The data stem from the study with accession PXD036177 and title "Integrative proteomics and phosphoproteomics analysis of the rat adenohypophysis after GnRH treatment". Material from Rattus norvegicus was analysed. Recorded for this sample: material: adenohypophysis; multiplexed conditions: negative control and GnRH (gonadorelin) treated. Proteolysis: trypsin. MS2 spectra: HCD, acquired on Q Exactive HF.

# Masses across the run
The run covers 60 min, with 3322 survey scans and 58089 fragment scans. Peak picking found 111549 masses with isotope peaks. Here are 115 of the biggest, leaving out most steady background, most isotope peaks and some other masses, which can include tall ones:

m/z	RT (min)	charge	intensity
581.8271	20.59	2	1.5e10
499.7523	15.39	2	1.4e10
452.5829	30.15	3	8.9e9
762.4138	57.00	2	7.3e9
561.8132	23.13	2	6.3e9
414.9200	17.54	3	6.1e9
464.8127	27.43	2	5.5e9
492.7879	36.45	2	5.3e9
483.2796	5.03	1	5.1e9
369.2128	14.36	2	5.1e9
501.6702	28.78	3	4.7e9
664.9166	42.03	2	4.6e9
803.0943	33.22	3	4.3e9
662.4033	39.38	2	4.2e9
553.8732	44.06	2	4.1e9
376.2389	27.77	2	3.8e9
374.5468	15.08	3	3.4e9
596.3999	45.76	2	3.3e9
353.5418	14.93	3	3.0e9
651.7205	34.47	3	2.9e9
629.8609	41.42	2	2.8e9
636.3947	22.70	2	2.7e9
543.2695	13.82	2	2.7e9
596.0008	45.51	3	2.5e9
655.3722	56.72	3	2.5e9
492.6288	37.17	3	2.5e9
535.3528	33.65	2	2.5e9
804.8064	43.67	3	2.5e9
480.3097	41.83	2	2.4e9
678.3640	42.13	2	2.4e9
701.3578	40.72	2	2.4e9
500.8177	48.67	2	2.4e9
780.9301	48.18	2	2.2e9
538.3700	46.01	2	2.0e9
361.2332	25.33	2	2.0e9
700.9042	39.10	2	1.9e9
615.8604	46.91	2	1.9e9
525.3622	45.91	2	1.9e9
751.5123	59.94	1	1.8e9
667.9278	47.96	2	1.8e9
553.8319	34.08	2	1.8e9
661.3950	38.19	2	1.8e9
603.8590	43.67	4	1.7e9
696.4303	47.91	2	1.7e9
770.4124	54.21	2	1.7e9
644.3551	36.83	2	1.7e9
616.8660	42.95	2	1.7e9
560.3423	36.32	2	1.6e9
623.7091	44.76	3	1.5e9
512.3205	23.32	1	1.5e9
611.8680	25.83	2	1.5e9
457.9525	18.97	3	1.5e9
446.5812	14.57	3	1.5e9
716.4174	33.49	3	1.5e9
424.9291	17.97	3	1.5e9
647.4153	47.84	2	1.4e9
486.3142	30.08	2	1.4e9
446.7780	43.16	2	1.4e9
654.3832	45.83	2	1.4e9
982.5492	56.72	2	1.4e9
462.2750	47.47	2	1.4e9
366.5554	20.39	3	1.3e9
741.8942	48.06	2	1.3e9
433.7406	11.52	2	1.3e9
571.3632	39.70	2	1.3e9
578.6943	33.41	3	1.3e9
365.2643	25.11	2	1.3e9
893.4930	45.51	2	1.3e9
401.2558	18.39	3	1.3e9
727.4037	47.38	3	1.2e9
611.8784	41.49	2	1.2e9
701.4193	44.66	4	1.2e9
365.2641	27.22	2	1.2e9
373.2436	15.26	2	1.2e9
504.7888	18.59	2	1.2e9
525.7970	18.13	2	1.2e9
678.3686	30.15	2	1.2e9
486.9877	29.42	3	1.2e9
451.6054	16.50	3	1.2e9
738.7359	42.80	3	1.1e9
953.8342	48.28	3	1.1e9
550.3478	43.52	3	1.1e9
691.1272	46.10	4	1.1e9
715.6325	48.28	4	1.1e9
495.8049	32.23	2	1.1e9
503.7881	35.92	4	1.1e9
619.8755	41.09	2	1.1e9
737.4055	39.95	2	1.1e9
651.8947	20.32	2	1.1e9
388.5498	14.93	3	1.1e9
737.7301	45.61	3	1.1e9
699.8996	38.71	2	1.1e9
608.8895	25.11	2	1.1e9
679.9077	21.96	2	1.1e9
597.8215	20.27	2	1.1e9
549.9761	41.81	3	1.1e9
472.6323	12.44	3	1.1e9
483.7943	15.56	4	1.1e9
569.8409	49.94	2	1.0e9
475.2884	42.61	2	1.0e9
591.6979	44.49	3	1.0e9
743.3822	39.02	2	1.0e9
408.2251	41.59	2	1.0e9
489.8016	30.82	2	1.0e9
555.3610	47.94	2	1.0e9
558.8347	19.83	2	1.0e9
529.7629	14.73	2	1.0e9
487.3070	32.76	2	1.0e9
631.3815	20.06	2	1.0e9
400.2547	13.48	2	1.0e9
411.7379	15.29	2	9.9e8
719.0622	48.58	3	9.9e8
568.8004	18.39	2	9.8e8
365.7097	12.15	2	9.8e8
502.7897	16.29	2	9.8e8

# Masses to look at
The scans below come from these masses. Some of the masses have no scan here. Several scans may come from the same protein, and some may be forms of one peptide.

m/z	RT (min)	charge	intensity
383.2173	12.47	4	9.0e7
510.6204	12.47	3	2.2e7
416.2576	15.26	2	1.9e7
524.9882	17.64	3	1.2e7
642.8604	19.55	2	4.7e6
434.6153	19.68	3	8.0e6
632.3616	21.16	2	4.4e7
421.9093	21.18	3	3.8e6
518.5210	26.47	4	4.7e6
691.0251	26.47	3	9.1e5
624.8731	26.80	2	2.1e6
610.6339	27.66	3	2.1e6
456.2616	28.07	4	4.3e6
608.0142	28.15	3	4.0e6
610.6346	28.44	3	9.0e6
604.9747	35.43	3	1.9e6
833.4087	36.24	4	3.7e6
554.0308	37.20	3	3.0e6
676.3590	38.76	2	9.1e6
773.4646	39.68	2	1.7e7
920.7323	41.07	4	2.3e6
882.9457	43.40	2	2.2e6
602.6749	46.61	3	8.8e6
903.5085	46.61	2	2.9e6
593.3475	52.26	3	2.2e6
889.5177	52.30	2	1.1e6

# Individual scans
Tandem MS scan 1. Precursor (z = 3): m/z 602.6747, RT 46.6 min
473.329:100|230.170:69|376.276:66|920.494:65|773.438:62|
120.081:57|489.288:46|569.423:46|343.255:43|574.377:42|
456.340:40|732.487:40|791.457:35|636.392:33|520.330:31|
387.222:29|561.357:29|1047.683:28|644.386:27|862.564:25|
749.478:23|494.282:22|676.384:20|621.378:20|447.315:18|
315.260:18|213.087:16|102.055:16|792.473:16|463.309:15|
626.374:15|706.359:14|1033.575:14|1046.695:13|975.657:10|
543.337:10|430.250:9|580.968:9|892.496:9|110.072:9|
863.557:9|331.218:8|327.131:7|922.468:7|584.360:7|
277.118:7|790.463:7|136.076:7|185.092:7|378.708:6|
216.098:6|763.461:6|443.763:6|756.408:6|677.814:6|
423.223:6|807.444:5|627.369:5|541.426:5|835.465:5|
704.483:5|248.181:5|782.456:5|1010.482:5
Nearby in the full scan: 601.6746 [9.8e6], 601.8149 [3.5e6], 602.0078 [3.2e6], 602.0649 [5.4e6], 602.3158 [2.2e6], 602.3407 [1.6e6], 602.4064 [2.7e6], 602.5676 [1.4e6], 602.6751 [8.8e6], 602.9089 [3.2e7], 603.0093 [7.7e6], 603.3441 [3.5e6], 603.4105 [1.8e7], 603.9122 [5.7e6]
Fragment matches: y1 376.276; y2 447.315; y3 561.357; y4 676.384; y5 773.438; y5²⁺ 387.222; y6²⁺ 443.763; b2 430.250; b3 543.337; b4 644.386; b5 791.457; b6 920.494; b7 1033.575; y5-NH3 756.408; y5-NH3²⁺ 378.708; b4-H2O 626.374; a5 763.461; a6 892.496; internal PDN 327.131; Imm-E 102.055; Imm-F 120.081; tag ion 230.170
Possible peptides: {"[+229.1629]-AELTFELPDNAK[+229.1629]": "99%"}
Source protein: Transmembrane emp24 domain-containing protein 3 (Tmed3, Q6AY25)

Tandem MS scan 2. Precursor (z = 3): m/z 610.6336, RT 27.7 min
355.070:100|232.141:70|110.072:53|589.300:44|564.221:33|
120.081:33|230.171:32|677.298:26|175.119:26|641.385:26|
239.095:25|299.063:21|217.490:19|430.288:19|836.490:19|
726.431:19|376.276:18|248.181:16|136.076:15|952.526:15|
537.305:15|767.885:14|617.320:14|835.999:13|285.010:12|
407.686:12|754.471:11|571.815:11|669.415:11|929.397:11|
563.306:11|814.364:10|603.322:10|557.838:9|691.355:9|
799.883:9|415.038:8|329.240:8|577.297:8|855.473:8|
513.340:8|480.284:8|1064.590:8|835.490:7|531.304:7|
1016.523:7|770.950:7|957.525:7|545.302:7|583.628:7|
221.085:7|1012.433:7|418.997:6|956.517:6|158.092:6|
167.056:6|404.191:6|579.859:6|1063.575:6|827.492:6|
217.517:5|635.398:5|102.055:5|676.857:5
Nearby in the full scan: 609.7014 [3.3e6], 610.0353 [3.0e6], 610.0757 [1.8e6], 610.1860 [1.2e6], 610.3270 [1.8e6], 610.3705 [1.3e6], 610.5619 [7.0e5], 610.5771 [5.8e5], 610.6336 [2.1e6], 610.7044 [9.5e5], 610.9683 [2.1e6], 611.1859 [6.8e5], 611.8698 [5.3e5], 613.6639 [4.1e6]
Fragment matches: y1 175.119; y2 232.141; y4 404.191; y5 564.221; y6 677.298; y7 814.364; y7²⁺ 407.686; y8 929.397; b1 329.240; b2 430.288; b4 641.385; b5 754.471; b7 1016.523; b8²⁺ 577.297; b12²⁺ 799.883; y1-NH3 158.092; y9-CH4SO 1012.433; b7-CH4SO 952.526; prec-CH4SO³⁺ 589.300; Imm-H 110.072; tag ion 230.171
Possible peptides: {"[+229.1629]-VTPNLM[+15.9949]DHLC[+57.0215]GN[+0.9840]GR": "99%"}
Source protein: Extracellular matrix protein 1 (Ecm1, Q62894)

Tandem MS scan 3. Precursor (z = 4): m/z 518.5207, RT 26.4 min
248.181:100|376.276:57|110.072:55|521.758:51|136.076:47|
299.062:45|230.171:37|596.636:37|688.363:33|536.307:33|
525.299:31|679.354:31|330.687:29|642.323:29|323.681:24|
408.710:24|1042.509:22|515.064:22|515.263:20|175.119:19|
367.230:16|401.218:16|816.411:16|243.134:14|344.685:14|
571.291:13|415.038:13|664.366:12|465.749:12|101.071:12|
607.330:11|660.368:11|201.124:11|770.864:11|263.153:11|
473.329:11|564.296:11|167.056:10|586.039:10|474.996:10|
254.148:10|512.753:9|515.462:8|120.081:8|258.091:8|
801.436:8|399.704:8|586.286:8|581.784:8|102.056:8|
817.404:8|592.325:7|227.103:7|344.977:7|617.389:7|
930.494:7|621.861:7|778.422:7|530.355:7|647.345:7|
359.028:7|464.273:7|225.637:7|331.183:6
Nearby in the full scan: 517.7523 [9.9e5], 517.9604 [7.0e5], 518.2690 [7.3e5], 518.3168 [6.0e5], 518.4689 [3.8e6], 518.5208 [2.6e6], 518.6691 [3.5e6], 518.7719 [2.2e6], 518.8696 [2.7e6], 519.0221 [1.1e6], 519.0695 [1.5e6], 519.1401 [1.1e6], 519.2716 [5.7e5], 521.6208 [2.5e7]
Fragment matches: y1 175.119; y5 592.325; y6 679.354; y7 816.411; y7²⁺ 408.710; y9 1042.509; y9²⁺ 521.758; y10²⁺ 571.291; b1 367.230; b3 525.299; b3²⁺ 263.153; b4 688.363; b4²⁺ 344.685; b6 930.494; b6²⁺ 465.749; y7-H2O²⁺ 399.704; y9-H2O²⁺ 512.753; b2-H2O²⁺ 225.637; b3-H2O²⁺ 254.148; a4 660.368; Imm-Q 101.071; Imm-E 102.056; Imm-H 110.072; Imm-F 120.081; Imm-Y 136.076; tag ion 230.171
Possible peptides: {"[+229.1629]-HTGYLEVPEHSQAAFR": "99%"}
Source protein: tRNA methyltransferase 10 homolog C (Trmt10c, Q5U2R4)

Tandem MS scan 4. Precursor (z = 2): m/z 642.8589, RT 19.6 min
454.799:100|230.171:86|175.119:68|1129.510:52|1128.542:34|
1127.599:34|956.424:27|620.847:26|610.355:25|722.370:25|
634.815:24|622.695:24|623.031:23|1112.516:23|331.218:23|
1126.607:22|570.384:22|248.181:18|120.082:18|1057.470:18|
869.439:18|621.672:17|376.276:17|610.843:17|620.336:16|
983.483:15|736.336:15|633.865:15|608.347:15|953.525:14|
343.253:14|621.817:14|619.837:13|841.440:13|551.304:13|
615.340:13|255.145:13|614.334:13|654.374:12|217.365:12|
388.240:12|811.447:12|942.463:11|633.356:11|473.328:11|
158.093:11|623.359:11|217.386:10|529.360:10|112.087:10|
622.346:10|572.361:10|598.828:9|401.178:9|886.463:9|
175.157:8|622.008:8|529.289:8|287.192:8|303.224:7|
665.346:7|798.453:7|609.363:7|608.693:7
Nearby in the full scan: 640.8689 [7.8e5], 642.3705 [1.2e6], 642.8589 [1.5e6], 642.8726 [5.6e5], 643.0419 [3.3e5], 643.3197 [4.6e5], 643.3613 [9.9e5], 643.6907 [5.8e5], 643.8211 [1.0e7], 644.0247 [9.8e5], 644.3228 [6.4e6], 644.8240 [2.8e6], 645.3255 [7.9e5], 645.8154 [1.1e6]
Fragment matches: y1 175.119; y8 942.463; b1 343.253; b3 572.361; b5 798.453; y1-NH3 158.093; y2-NH3 255.145; Imm-R-NH3 112.087; tag ion 230.171
Possible peptides: {"[+229.1629]-IQTPENTPR": "90%"}
Source protein: Structural maintenance of chromosomes protein (Smc4, A0A8I5ZMN6)
Likely co-fragmented peptide: [+229.1629]-TGYGGGFNER [z=2] - b2 388.240; b3 551.304; b5 665.346; b6 722.370; y7 736.336; b7 869.439; y9 956.424; b8 983.483; b9 1112.516

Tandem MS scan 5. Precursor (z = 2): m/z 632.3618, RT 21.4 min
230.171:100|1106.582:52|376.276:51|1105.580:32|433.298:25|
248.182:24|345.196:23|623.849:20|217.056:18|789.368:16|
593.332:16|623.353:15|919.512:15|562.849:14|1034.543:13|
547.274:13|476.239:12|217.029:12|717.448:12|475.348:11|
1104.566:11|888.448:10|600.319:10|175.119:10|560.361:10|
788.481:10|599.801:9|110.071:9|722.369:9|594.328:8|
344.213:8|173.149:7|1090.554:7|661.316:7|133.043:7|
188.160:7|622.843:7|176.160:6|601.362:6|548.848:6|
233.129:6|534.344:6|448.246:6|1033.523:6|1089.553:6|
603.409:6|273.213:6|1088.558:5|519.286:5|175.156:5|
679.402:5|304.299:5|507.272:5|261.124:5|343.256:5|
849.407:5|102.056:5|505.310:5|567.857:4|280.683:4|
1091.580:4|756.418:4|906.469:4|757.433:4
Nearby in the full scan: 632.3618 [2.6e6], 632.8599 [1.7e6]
Fragment matches: y1 376.276; y2 475.348; y3 603.409; y4 717.448; y5 788.481; y6 919.512; b1 345.196; b2 476.239; b3 547.274; b4 661.316; b5 789.368; b6 888.448; a2 448.246; a3 519.286; prec-H2O²⁺ 623.353; prec-NH3²⁺ 623.849; tag ion 230.171
Possible peptides: {"[+229.1629]-DMANQVK[+229.1629]": "99%"}
Source protein: Parkinson disease protein 7 homolog (Park7, O88767)

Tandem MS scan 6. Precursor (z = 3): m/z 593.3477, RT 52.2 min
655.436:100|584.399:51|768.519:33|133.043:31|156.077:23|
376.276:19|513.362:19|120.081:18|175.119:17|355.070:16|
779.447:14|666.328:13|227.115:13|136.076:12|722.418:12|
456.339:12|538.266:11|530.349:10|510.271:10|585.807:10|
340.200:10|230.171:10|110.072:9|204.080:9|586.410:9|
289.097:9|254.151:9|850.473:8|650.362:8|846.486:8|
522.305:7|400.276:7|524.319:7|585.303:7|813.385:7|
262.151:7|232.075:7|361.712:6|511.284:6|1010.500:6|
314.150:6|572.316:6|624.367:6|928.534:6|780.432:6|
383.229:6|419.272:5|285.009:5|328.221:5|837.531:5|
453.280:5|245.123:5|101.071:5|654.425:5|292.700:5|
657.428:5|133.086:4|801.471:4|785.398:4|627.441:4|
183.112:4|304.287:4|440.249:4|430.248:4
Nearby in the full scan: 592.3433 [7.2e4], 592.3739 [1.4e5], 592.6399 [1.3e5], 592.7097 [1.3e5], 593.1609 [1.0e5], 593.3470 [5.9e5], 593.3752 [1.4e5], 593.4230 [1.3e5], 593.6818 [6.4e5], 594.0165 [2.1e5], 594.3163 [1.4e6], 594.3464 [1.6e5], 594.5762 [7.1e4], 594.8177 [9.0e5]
Fragment matches: y1 156.077; y2 227.115; y3 340.200; y4 453.280; y5 524.319; y7 722.418; y7²⁺ 361.712; y8 779.447; y9 850.473; y10 1010.500; b2 400.276; b3 513.362; b4 584.399; b5 655.436; b6 768.519; b7 928.534; a5 627.441; internal C[+57.0215]A-CO 204.080; internal C[+57.0215]A 232.075; internal C[+57.0215]AG 289.097; internal PTAL 383.229; Imm-H 110.072; Imm-C(cam) 133.043; tag ion 230.171
Possible peptides: {"[+229.1629]-GLIAAIC[+57.0215]AGPTALLAH": "99%"}
Source protein: Parkinson disease protein 7 homolog (Park7, O88767)

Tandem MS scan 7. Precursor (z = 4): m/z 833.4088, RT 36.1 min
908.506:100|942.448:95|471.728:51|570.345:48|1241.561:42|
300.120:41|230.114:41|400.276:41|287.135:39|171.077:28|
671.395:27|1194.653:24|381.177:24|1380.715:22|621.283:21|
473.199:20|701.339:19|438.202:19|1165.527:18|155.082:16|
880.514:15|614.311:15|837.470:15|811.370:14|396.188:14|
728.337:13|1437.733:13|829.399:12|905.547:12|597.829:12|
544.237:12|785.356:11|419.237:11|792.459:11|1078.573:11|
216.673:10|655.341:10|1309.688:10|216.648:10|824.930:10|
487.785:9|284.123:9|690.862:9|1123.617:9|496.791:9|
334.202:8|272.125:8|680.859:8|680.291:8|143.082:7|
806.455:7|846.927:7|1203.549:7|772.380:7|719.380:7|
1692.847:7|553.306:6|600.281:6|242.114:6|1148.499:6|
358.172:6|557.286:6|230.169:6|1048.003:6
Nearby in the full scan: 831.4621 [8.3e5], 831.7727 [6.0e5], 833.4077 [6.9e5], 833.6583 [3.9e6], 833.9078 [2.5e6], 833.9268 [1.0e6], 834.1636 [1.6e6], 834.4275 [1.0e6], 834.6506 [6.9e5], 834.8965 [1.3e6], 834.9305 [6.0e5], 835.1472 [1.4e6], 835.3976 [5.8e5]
Fragment matches: y5 837.470; y5²⁺ 419.237; b6 792.459; b7 905.547; b8²⁺ 496.791; b9 1123.617; b10 1194.653; b10²⁺ 597.829; b11 1309.688; b11²⁺ 655.341; y9-H2O²⁺ 701.339; y20-H2O²⁺ 1203.549; b8-H2O²⁺ 487.785; b9-H2O²⁺ 553.306; tag ion 230.169
Possible peptides: {"[+229.1629]-HSAPGLLSMAN[+0.9840]SGPSTNGC[+57.0215]QFFITC[+57.0215]SK[+229.1629] via the M+2 peak": "30%", "[+229.1629]-HSAPGLLSMANSGPSTN[+0.9840]GC[+57.0215]QFFITC[+57.0215]SK[+229.1629] via the M+2 peak": "10%", "another sequence or form": "60%"}
Source protein: Peptidyl-prolyl cis-trans isomerase (Ppih, A0A8I5Y5S4), if the peptide is right

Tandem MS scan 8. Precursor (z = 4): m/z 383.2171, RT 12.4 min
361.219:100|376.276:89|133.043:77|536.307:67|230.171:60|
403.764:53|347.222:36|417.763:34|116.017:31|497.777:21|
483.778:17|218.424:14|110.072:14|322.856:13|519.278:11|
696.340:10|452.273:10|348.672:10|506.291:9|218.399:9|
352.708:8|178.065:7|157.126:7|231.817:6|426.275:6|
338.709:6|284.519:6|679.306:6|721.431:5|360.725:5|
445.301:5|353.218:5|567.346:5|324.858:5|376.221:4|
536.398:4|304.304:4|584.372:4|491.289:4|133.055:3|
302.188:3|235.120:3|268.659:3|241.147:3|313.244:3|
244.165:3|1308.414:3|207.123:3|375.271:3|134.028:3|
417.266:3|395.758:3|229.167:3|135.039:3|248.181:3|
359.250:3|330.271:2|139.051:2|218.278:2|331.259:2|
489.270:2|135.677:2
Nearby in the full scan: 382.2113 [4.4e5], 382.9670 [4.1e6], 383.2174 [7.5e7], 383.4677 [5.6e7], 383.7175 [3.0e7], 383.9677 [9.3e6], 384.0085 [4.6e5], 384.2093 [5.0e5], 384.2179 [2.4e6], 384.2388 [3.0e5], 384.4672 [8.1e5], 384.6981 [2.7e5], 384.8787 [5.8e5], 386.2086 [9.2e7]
Fragment matches: y1 376.276; y2 536.307; y2²⁺ 268.659; y3 696.340; y3²⁺ 348.672; b2²⁺ 244.165; b3 584.372; b4 721.431; b4²⁺ 361.219; b4³⁺ 241.147; b5²⁺ 417.763; b6²⁺ 497.777; y1-NH3 359.250; y2-NH3 519.278; y3-NH3 679.306; b3-NH3 567.346; b4-NH3²⁺ 352.708; internal PH-CO 207.123; internal PH 235.120; Imm-H 110.072; Imm-C(cam) 133.043; tag ion 230.171
Possible peptides: {"[+229.1629]-TRPHLC[+57.0215]C[+57.0215]K[+229.1629]": "99%"}
Source protein: Extracellular matrix protein 1 (Ecm1, Q62894)

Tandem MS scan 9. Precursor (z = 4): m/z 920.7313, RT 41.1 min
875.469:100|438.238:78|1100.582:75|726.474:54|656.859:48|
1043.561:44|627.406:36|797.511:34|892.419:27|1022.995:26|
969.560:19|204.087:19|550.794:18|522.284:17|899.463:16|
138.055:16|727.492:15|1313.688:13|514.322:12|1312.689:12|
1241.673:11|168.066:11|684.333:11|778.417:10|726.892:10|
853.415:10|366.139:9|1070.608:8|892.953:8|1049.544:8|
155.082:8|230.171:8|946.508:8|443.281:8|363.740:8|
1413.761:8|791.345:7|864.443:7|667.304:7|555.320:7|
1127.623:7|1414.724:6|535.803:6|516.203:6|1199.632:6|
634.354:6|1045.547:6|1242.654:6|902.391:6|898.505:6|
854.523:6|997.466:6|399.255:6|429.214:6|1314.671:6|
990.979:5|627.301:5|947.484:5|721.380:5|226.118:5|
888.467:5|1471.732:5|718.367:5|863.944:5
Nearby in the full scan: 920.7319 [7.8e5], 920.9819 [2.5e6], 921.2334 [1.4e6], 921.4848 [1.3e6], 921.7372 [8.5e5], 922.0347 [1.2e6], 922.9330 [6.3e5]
Fragment matches: y3 634.354; y5 778.417; y6 875.469; y6²⁺ 438.238; y7 946.508; y8 1043.561; y8²⁺ 522.284; y9 1100.582; y9²⁺ 550.794; y11 1313.688; y12 1414.724; y16²⁺ 863.944; b2 443.281; b3 514.322; b4 627.406; b5 726.474; b6 797.511; b7 854.523; b8 969.560; b9 1070.608; b10 1127.623; b11 1241.673; b13 1413.761; y18-H2O²⁺ 947.484; internal GP 155.082; internal GPA 226.118; tag ion 230.171; y16²⁺ 13C 864.443
Possible peptides: {"[+229.1629]-NVALVAGDTGNATGLGQQGPTGGTNVGPAPGSK[+229.1629]EE": "99%"}
Source protein: Extracellular matrix protein 1 (Ecm1, Q62894)

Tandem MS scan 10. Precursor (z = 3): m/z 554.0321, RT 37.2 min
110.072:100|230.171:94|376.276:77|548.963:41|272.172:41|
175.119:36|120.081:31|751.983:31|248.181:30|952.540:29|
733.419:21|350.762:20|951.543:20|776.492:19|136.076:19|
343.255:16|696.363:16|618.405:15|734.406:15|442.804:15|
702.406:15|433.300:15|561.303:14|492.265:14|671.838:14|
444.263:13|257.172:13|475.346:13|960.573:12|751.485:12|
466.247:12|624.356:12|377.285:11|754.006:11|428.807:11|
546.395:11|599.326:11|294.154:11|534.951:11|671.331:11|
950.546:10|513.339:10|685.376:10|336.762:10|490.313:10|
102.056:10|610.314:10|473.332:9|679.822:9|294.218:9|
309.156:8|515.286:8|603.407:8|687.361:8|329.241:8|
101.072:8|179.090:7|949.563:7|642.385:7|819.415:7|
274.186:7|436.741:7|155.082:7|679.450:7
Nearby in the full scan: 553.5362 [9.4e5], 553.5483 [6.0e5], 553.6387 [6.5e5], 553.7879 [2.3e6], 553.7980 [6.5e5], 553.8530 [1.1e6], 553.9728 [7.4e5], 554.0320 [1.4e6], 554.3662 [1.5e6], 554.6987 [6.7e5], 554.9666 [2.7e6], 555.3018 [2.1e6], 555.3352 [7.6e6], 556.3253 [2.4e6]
Fragment matches: y1 376.276; y2 475.346; y5 776.492; y7 960.573; b1²⁺ 294.218; b2²⁺ 350.762; b4²⁺ 442.804; Imm-F 120.081; tag ion 230.171
Possible peptides: {"[+229.1629]-K[+229.1629]LPSPGFVK[+229.1629]": "99%"}
Source protein: Transcription activation suppressor family member 2 (Tasor2, D3ZVI2)

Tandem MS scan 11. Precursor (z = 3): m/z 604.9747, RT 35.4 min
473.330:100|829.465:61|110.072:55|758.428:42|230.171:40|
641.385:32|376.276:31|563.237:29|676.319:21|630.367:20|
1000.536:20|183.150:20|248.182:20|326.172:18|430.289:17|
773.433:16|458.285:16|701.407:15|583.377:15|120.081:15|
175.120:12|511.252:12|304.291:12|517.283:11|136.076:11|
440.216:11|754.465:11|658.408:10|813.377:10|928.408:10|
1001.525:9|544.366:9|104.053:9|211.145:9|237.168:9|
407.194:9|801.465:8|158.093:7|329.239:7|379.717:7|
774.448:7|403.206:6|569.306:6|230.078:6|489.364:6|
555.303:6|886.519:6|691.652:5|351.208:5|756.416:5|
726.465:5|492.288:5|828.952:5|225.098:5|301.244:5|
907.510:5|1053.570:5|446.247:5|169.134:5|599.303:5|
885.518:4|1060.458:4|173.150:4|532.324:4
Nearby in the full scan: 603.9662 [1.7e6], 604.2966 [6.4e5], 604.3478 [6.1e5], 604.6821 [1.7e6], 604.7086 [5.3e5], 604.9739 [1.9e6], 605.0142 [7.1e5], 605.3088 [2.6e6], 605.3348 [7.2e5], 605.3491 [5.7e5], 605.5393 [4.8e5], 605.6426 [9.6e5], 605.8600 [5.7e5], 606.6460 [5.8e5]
Relative to scan 2, the neutral mass is about 16.98 Da lighter. Recurring here: scan 2's b1, b2, b4, b5 and y1.
Fragment matches: y1 175.120; y4 403.206; y5 563.237; y6 676.319; y7 813.377; y7²⁺ 407.194; y8 928.408; b1 329.239; b2 430.289; b4 641.385; b5 754.465; b7 1000.536; b8²⁺ 569.306; y1-NH3 158.093; a1 301.244; prec-NH3³⁺ 599.303; Imm-M 104.053; Imm-H 110.072; tag ion 230.171
Possible peptides: {"[+229.1629]-VTPNLMDHLC[+57.0215]GNGR": "99%"}
Source protein: Extracellular matrix protein 1 (Ecm1, Q62894)
Likely co-fragmented peptide: [+229.1629]-SEALAGAPLDNAPK[+229.1629] [z=3] - y1 376.276; b2 446.247; y2 473.330; b3 517.283; y3 544.366; b4 630.367; y4 658.408; b5 701.407; b6 758.428; y5 773.433; b7 829.465; y6 886.519

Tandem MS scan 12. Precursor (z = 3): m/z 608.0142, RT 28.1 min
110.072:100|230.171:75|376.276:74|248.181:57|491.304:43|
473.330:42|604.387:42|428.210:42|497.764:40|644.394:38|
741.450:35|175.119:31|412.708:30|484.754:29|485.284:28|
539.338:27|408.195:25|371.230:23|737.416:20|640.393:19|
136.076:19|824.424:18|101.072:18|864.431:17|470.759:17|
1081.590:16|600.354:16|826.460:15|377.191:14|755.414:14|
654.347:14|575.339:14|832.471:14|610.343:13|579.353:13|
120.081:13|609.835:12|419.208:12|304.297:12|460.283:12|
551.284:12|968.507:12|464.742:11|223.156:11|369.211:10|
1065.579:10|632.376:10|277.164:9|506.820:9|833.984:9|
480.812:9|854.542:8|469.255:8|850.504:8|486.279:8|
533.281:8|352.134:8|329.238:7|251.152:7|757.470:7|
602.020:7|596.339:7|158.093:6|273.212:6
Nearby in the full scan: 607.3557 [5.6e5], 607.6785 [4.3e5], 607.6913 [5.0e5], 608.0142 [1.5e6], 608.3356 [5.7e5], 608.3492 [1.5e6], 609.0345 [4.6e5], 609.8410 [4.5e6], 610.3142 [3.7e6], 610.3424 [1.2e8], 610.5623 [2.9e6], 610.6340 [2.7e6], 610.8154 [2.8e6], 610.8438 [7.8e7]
Fragment matches: y1 376.276; y2 491.304; y3 604.387; y4 741.450; y4²⁺ 371.230; y5 854.542; b4 654.347; b6²⁺ 428.210; b7 968.507; b7²⁺ 484.754; b8 1081.590; b9²⁺ 609.835; y11-H2O²⁺ 737.416; b6-H2O²⁺ 419.208; prec-H2O³⁺ 602.020; Imm-H 110.072; tag ion 230.171
Possible peptides: {"[+229.1629]-TAHDSNILHIDK[+229.1629]": "99%"}
Source protein: WD repeat-containing protein 41 (Wdr41, B2RYI7)

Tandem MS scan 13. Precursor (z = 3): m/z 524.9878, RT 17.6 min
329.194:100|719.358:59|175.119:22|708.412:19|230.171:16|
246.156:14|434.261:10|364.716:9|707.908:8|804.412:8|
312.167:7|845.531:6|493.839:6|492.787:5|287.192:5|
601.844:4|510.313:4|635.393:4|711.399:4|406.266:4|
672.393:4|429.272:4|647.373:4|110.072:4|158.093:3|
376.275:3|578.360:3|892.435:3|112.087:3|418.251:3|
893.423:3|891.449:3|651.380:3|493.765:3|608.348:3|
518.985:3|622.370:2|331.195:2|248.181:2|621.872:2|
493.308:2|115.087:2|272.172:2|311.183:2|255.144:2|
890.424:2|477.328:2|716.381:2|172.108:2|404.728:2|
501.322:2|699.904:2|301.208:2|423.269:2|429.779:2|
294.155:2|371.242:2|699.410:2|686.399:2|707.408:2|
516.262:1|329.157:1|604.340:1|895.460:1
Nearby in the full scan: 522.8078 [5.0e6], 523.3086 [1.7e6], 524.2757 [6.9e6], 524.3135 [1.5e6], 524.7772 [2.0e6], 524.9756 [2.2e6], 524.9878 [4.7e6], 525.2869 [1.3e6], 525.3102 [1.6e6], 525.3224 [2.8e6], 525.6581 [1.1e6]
Fragment matches: y1 376.275; y2 477.328; y4 635.393; y6 845.531; y6²⁺ 423.269; y7²⁺ 501.322; y10²⁺ 621.872; b2 418.251; b5²⁺ 364.716; b5-NH3 711.399; b6-NH3²⁺ 404.728; prec-H2O³⁺ 518.985; Imm-R-NH3 112.087; tag ion 230.171; y10²⁺ 13C 622.370
Possible peptides: {"[+229.1629]-TSPGRPLGTTK[+229.1629]": "90%"}
Source protein: Similar to human chromosome 5 open reading frame 24 (C17h5orf24, M0R469)

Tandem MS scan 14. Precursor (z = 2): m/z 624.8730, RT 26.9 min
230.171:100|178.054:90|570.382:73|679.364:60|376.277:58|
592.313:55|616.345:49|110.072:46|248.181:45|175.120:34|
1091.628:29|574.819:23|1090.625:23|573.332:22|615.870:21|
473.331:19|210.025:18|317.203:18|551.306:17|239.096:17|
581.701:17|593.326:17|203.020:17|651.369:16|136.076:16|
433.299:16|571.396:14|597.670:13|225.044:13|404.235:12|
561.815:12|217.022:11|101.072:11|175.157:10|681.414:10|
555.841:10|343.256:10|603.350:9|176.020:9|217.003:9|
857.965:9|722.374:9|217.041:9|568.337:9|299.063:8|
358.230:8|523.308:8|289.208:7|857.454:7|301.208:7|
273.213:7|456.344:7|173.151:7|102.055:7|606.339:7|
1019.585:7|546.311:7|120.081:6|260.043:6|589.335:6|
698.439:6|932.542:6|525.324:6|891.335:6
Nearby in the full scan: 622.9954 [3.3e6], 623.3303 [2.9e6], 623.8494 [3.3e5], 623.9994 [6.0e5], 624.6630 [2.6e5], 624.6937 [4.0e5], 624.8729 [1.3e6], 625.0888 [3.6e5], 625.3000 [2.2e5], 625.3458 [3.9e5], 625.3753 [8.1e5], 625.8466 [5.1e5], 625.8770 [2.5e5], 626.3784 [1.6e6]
Fragment matches: y1 376.277; y2 473.331; y3 570.382; y4 698.439; y6 932.542; b1 317.203; b2 404.235; b3 551.306; b4 679.364; y4-NH3 681.414; a1 289.208; a3 523.308; a4 651.369; prec-H2O²⁺ 615.870; Imm-Q 101.072; Imm-F 120.081; tag ion 230.171
Possible peptides: {"[+229.1629]-SSFQPPK[+229.1629]": "99%"}
Source protein: Mitogen-activated protein kinase kinase kinase kinase (Map4k2, A6HZG5)

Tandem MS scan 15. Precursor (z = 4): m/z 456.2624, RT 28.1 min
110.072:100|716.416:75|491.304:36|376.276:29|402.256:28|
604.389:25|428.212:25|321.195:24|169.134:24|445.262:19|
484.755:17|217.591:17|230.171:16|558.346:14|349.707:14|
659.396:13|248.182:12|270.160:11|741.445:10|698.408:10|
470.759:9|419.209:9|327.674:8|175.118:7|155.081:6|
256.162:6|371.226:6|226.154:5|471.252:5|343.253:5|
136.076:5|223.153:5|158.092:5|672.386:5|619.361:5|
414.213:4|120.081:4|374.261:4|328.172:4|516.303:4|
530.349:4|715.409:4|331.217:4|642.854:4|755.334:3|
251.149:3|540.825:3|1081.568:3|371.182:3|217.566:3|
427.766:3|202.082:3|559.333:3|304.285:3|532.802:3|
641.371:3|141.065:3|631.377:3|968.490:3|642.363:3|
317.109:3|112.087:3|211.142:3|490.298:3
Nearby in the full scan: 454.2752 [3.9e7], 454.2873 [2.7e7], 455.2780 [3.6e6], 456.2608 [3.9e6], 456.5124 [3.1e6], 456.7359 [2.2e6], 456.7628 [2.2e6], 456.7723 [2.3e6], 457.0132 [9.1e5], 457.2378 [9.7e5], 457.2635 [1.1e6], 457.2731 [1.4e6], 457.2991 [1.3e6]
Same neutral mass as scan 12, in a different charge state and at about the same time. The peaks in common include scan 12's b7, b7²⁺, b8, y1, y2, y3, y4 and y4²⁺.
Fragment matches: y1 376.276; y2 491.304; y3 604.389; y4 741.445; y4²⁺ 371.226; y5²⁺ 427.766; y9²⁺ 642.363; b1 331.217; b2 402.256; b3²⁺ 270.160; b4²⁺ 327.674; b6²⁺ 428.212; b7 968.490; b7²⁺ 484.755; b8 1081.568; b6-H2O²⁺ 419.209; a2 374.261; internal SN 202.082; internal LH-CO 223.153; internal LH 251.149; internal DSN 317.109; Imm-H 110.072; tag ion 230.171
Possible peptides: {"[+229.1629]-TAHDSNILHIDK[+229.1629]": "99%"}
Source protein: WD repeat-containing protein 41 (Wdr41, B2RYI7)

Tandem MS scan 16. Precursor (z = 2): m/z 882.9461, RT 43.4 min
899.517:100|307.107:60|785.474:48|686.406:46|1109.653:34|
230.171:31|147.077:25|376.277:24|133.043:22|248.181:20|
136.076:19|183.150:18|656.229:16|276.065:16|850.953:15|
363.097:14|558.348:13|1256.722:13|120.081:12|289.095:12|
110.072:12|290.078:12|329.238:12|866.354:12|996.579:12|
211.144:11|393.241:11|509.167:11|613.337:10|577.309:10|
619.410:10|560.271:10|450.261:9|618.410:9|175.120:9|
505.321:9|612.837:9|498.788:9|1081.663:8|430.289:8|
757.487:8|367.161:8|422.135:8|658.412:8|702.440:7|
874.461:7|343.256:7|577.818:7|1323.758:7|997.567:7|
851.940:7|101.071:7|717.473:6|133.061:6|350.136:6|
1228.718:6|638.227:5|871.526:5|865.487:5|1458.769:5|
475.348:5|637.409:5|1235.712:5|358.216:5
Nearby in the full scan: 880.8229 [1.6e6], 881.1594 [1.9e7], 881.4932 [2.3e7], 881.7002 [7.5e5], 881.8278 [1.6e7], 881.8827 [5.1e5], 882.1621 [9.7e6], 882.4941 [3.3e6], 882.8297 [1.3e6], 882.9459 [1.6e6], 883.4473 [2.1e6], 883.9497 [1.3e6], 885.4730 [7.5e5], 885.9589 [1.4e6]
Fragment matches: y1 147.077; y2 307.107; y3 422.135; y4 509.167; y5 656.229; b1 329.238; b2 430.289; b3 558.348; b4 686.406; b5 785.474; b6 899.517; b8 1109.653; b9 1256.722; b11 1458.769; y2-H2O 289.095; y2-NH3 290.078; y5-H2O 638.227; a4 658.412; a6 871.526; a8 1081.663; internal PI-CO 183.150; internal PI 211.144; internal DC[+57.0215] 276.065; internal FSD 350.136; internal PIF 358.216; internal SDC[+57.0215] 363.097; internal PIFSD 560.271; Imm-Q 101.071; Imm-F 120.081; Imm-C(cam) 133.043; tag ion 230.171
Possible peptides: {"[+229.1629]-VTQQVNPIFSDC[+57.0215]Q": "99%"}
Source protein: GMP reductase (Gmpr2, A0A0G2JX25)

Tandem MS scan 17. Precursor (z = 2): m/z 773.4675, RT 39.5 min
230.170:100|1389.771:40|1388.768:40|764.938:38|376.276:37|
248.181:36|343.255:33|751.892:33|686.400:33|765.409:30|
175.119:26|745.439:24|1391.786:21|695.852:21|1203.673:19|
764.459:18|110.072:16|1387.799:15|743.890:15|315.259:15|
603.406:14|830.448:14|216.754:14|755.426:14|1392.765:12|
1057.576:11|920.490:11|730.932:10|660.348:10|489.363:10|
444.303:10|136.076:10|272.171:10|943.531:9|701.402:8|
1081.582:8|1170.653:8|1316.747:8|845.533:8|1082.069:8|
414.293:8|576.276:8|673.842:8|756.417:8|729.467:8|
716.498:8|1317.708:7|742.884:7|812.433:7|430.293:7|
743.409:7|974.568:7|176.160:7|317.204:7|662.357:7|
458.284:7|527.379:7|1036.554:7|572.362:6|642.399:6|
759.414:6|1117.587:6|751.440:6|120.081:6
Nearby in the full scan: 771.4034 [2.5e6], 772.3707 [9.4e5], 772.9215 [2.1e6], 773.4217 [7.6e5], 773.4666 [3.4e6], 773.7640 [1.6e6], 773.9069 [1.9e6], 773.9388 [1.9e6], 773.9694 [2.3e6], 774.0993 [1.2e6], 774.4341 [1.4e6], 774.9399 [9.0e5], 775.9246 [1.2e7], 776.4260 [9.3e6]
Fragment matches: y1 376.276; y2 489.363; y3 603.406; y4 716.498; y5 845.533; y6 974.568; y8 1203.673; b1 343.255; b2 444.303; b3 572.362; b4 701.402; b5 830.448; b6 943.531; b7 1057.576; b8 1170.653; b5-H2O 812.433; a1 315.259; prec-H2O²⁺ 764.459; tag ion 230.170
Possible peptides: {"[+229.1629]-LTQEEINLK[+229.1629]": "99%"}
Source protein: Structural maintenance of chromosomes protein (Smc4, A0A8I5ZMN6)

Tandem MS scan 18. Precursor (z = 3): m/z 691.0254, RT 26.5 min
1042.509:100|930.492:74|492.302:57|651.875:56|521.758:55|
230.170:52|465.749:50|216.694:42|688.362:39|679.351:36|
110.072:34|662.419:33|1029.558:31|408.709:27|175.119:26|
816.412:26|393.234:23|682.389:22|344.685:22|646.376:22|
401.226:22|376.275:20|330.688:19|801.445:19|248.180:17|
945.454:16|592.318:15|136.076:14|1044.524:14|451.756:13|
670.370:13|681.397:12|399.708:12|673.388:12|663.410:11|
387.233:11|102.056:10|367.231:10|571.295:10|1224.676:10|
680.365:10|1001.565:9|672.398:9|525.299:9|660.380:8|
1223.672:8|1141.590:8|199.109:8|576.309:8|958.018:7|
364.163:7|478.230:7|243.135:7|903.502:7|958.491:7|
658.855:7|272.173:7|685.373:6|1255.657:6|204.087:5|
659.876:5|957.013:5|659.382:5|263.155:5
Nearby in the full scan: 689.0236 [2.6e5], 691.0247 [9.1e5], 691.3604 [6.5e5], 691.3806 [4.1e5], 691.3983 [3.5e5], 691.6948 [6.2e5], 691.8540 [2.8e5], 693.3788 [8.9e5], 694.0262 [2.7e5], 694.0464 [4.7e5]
The same neutral mass as scan 3, in a different charge state and at about the same time. Shared peaks include that scan's y1, y5, y6, y7, y7²⁺, y9, y9²⁺ and y10²⁺.
Fragment matches: y1 175.119; y5 592.318; y6 679.351; y7 816.412; y7²⁺ 408.709; y8 945.454; y9 1042.509; y9²⁺ 521.758; y10 1141.590; y10²⁺ 571.295; b1 367.231; b3 525.299; b3²⁺ 263.155; b4 688.362; b4²⁺ 344.685; b5 801.445; b5²⁺ 401.226; b6 930.492; b6²⁺ 465.749; b7 1029.558; b9 1255.657; y7-H2O²⁺ 399.708; a7 1001.565; internal LE 243.135; internal PEH 364.163; Imm-E 102.056; Imm-H 110.072; Imm-Y 136.076; tag ion 230.170
Possible peptides: {"[+229.1629]-HTGYLEVPEHSQAAFR": "99%"}
Source protein: tRNA methyltransferase 10 homolog C (Trmt10c, Q5U2R4)

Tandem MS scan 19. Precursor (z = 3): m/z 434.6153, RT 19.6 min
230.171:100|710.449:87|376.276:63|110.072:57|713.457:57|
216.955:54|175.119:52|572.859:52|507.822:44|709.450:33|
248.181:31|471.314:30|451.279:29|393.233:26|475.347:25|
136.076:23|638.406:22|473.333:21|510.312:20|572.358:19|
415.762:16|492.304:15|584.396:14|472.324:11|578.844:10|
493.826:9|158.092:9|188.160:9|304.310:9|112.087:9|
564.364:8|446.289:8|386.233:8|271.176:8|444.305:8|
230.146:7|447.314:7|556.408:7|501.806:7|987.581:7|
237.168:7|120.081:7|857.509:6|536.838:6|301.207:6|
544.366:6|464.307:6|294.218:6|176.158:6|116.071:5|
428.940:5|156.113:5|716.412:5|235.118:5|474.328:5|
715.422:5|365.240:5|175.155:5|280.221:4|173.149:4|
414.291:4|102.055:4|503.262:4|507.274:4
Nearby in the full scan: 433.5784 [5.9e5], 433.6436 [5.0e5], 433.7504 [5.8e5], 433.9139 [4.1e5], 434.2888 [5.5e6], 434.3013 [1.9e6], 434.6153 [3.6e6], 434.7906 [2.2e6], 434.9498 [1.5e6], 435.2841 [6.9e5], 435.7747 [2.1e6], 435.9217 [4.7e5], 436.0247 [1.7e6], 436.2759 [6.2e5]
Fragment matches: none
Possible peptides: unidentified

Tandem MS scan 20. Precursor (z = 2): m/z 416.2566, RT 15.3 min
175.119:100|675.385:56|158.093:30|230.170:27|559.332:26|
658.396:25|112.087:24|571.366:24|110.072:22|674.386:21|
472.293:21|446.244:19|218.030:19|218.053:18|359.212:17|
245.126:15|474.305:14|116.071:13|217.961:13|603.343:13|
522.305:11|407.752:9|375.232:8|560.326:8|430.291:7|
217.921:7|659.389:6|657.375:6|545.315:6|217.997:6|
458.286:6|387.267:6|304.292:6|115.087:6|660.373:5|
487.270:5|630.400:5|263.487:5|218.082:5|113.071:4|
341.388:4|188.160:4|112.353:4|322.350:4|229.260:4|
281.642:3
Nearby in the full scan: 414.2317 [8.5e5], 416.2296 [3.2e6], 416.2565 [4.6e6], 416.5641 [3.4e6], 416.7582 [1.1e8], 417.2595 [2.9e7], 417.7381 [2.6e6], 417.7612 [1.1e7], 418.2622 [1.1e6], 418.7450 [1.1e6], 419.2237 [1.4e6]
Fragment matches: none
Possible peptides: no peptide assigned

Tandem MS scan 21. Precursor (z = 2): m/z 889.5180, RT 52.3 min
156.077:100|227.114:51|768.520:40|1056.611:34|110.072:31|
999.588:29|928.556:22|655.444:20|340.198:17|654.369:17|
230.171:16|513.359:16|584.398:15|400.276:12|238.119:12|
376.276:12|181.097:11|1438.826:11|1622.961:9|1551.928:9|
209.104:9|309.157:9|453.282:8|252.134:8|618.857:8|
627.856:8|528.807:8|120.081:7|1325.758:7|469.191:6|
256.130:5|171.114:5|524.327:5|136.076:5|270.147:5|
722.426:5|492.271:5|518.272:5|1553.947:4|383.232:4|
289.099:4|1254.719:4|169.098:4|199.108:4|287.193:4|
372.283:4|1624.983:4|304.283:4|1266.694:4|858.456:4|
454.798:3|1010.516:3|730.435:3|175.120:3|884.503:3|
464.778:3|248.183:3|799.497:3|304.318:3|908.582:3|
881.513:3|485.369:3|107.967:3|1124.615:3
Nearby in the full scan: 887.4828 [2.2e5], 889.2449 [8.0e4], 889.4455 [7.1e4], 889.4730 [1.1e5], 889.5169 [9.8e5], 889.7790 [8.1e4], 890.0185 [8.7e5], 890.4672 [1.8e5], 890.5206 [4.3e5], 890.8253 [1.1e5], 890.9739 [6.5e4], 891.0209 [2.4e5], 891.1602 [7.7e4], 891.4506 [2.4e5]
The same neutral mass as scan 6, at another charge and at about the same time. Shared peaks include scan 6's b7, y1, y2, y3, y4, y5, y7 and y10.
Fragment matches: y1 156.077; y2 227.114; y3 340.198; y4 453.282; y5 524.327; y7 722.426; y10 1010.516; b1 287.193; b2 400.276; b3 513.359; b4 584.398; b5 655.444; b6 768.520; b7 928.556; b8 999.588; b9 1056.611; b11 1254.719; b12 1325.758; b13 1438.826; b14 1551.928; b15 1622.961; y2-H2O 209.104; a2 372.283; a3 485.369; internal PT-CO 171.114; internal PT-H2O 181.097; internal PT 199.108; internal GPT-H2O 238.119; internal PTA-H2O 252.134; internal GPT 256.130; internal PTA 270.147; internal C[+57.0215]AG 289.099; internal PTAL 383.232; Imm-H 110.072; tag ion 230.171
Possible peptides: {"[+229.1629]-GLIAAIC[+57.0215]AGPTALLAH": "99%"}
Source protein: Parkinson disease protein 7 homolog (Park7, O88767)

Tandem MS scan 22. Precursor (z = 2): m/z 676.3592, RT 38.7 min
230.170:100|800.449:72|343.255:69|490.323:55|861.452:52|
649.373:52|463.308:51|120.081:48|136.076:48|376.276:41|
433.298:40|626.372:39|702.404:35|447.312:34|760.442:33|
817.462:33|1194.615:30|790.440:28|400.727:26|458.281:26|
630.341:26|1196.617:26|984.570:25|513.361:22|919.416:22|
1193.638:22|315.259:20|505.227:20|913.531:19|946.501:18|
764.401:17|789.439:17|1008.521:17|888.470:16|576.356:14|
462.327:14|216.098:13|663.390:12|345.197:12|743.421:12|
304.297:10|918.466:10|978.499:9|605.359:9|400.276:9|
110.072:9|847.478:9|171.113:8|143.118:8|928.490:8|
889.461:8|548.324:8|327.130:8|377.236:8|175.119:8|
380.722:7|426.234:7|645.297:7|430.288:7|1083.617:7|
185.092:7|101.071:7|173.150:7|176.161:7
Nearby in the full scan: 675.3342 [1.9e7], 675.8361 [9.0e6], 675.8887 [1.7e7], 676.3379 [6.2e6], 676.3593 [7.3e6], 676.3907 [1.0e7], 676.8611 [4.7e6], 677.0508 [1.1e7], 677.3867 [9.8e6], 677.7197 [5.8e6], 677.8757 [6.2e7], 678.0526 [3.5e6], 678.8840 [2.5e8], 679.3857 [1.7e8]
Fragment matches: y1 376.276; y2 433.298; y3 548.324; y5 847.478; b2 505.227; b5 919.416; tag ion 230.170
Possible peptides: {"[+229.1629]-C[+57.0215]DWLDGK[+229.1629]": "90%"}
Source protein: Peptidyl-prolyl cis-trans isomerase (Ppih, A0A8I5Y5S4)
Likely co-fragmented peptide: [+229.1629]-GAGTGGLGLAVEGPSEAK[+229.1629] [z=3] - y2 447.312; y3 576.356; b6 630.341; y4 663.390; b7 743.421; y5 760.442; b8 800.449; y6 817.462; b9 913.531; y7 946.501; b10 984.570

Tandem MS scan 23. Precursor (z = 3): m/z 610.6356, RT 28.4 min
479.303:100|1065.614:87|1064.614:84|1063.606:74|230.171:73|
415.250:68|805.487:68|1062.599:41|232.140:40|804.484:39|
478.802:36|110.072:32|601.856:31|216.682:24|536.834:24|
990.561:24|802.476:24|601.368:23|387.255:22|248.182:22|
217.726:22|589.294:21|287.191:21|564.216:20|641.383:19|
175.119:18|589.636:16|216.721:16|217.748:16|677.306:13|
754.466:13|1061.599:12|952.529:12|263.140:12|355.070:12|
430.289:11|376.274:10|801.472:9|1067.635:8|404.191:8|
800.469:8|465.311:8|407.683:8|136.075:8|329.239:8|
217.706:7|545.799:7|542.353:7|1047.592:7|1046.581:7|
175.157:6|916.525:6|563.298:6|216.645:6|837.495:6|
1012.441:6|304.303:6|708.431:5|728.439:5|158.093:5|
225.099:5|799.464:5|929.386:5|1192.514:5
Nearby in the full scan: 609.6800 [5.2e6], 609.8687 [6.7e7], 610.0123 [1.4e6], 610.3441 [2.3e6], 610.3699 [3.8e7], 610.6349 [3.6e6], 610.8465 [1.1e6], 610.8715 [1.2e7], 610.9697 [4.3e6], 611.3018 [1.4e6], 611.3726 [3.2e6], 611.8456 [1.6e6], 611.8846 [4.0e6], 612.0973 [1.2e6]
Same precursor as scan 2. Recurring here: scan 2's b5, y1, y2, y4, y5, y6, y7²⁺ and y8.
Fragment matches: y1 175.119; y2 232.140; y4 404.191; y5 564.216; y6 677.306; y7²⁺ 407.683; y8 929.386; b1 329.239; b2 430.289; b4 641.383; b5 754.466; y1-NH3 158.093; b7-CH4SO 952.529; Imm-H 110.072; tag ion 230.171
Possible peptides: {"[+229.1629]-VTPNLM[+15.9949]DHLC[+57.0215]GN[+0.9840]GR": "90%"}
Source protein: Extracellular matrix protein 1 (Ecm1, Q62894)

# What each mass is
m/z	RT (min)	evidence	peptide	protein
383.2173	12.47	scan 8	[+229.1629]-TRPHLC[+57.0215]C[+57.0215]K[+229.1629]	Ecm1
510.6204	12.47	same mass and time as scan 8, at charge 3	[+229.1629]-TRPHLC[+57.0215]C[+57.0215]K[+229.1629]	Ecm1
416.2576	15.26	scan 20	unknown	-
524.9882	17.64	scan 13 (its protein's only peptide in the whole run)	[+229.1629]-TSPGRPLGTTK[+229.1629]	C17h5orf24 (rests on one peptide)
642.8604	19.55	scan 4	[+229.1629]-IQTPENTPR	Smc4
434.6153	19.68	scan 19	unknown	-
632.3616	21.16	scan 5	[+229.1629]-DMANQVK[+229.1629]	Park7
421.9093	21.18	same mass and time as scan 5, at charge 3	[+229.1629]-DMANQVK[+229.1629]	Park7
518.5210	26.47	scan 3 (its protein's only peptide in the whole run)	[+229.1629]-HTGYLEVPEHSQAAFR	Trmt10c (rests on one peptide)
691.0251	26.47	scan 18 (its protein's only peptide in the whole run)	[+229.1629]-HTGYLEVPEHSQAAFR	Trmt10c (rests on one peptide)
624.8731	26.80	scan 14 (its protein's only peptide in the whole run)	[+229.1629]-SSFQPPK[+229.1629]	Map4k2 (rests on one peptide)
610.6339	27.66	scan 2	[+229.1629]-VTPNLM[+15.9949]DHLC[+57.0215]GN[+0.9840]GR	Ecm1
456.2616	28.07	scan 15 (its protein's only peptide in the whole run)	[+229.1629]-TAHDSNILHIDK[+229.1629]	Wdr41 (rests on one peptide)
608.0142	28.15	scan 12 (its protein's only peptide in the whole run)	[+229.1629]-TAHDSNILHIDK[+229.1629]	Wdr41 (rests on one peptide)
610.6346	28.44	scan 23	[+229.1629]-VTPNLM[+15.9949]DHLC[+57.0215]GN[+0.9840]GR	Ecm1
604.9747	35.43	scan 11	[+229.1629]-VTPNLMDHLC[+57.0215]GNGR	Ecm1
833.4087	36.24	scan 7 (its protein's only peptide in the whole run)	[+229.1629]-HSAPGLLSMAN[+0.9840]SGPSTNGC[+57.0215]QFFITC[+57.0215]SK[+229.1629] via the M+2 peak (only a guess)	Ppih, if the peptide is right (rests on one peptide)
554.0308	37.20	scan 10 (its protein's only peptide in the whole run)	[+229.1629]-K[+229.1629]LPSPGFVK[+229.1629]	Tasor2 (rests on one peptide)
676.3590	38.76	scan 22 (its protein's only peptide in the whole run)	[+229.1629]-C[+57.0215]DWLDGK[+229.1629]	Ppih (rests on one peptide)
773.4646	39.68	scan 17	[+229.1629]-LTQEEINLK[+229.1629]	Smc4
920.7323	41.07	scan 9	[+229.1629]-NVALVAGDTGNATGLGQQGPTGGTNVGPAPGSK[+229.1629]EE	Ecm1
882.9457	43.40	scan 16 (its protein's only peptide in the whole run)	[+229.1629]-VTQQVNPIFSDC[+57.0215]Q	Gmpr2 (rests on one peptide)
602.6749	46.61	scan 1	[+229.1629]-AELTFELPDNAK[+229.1629]	Tmed3
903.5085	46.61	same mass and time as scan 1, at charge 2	[+229.1629]-AELTFELPDNAK[+229.1629]	Tmed3
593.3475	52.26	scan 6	[+229.1629]-GLIAAIC[+57.0215]AGPTALLAH	Park7
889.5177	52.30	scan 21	[+229.1629]-GLIAAIC[+57.0215]AGPTALLAH	Park7

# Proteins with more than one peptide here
- Scans 2, 8, 9, 11 and 23: 3 peptides of Extracellular matrix protein 1 (Ecm1, Q62894). These scans cover residues 275-282, 439-452 and 528-562 of its 562 residues.
- Scans 4 and 17: 2 peptides of Structural maintenance of chromosomes protein (Smc4, A0A8I5ZMN6). These scans cover residues 563-571 and 682-690 of its 1286 residues.
- Scans 5, 6 and 21: 2 peptides of Parkinson disease protein 7 homolog (Park7, O88767). These scans cover residues 100-115 and 176-182 of its 189 residues.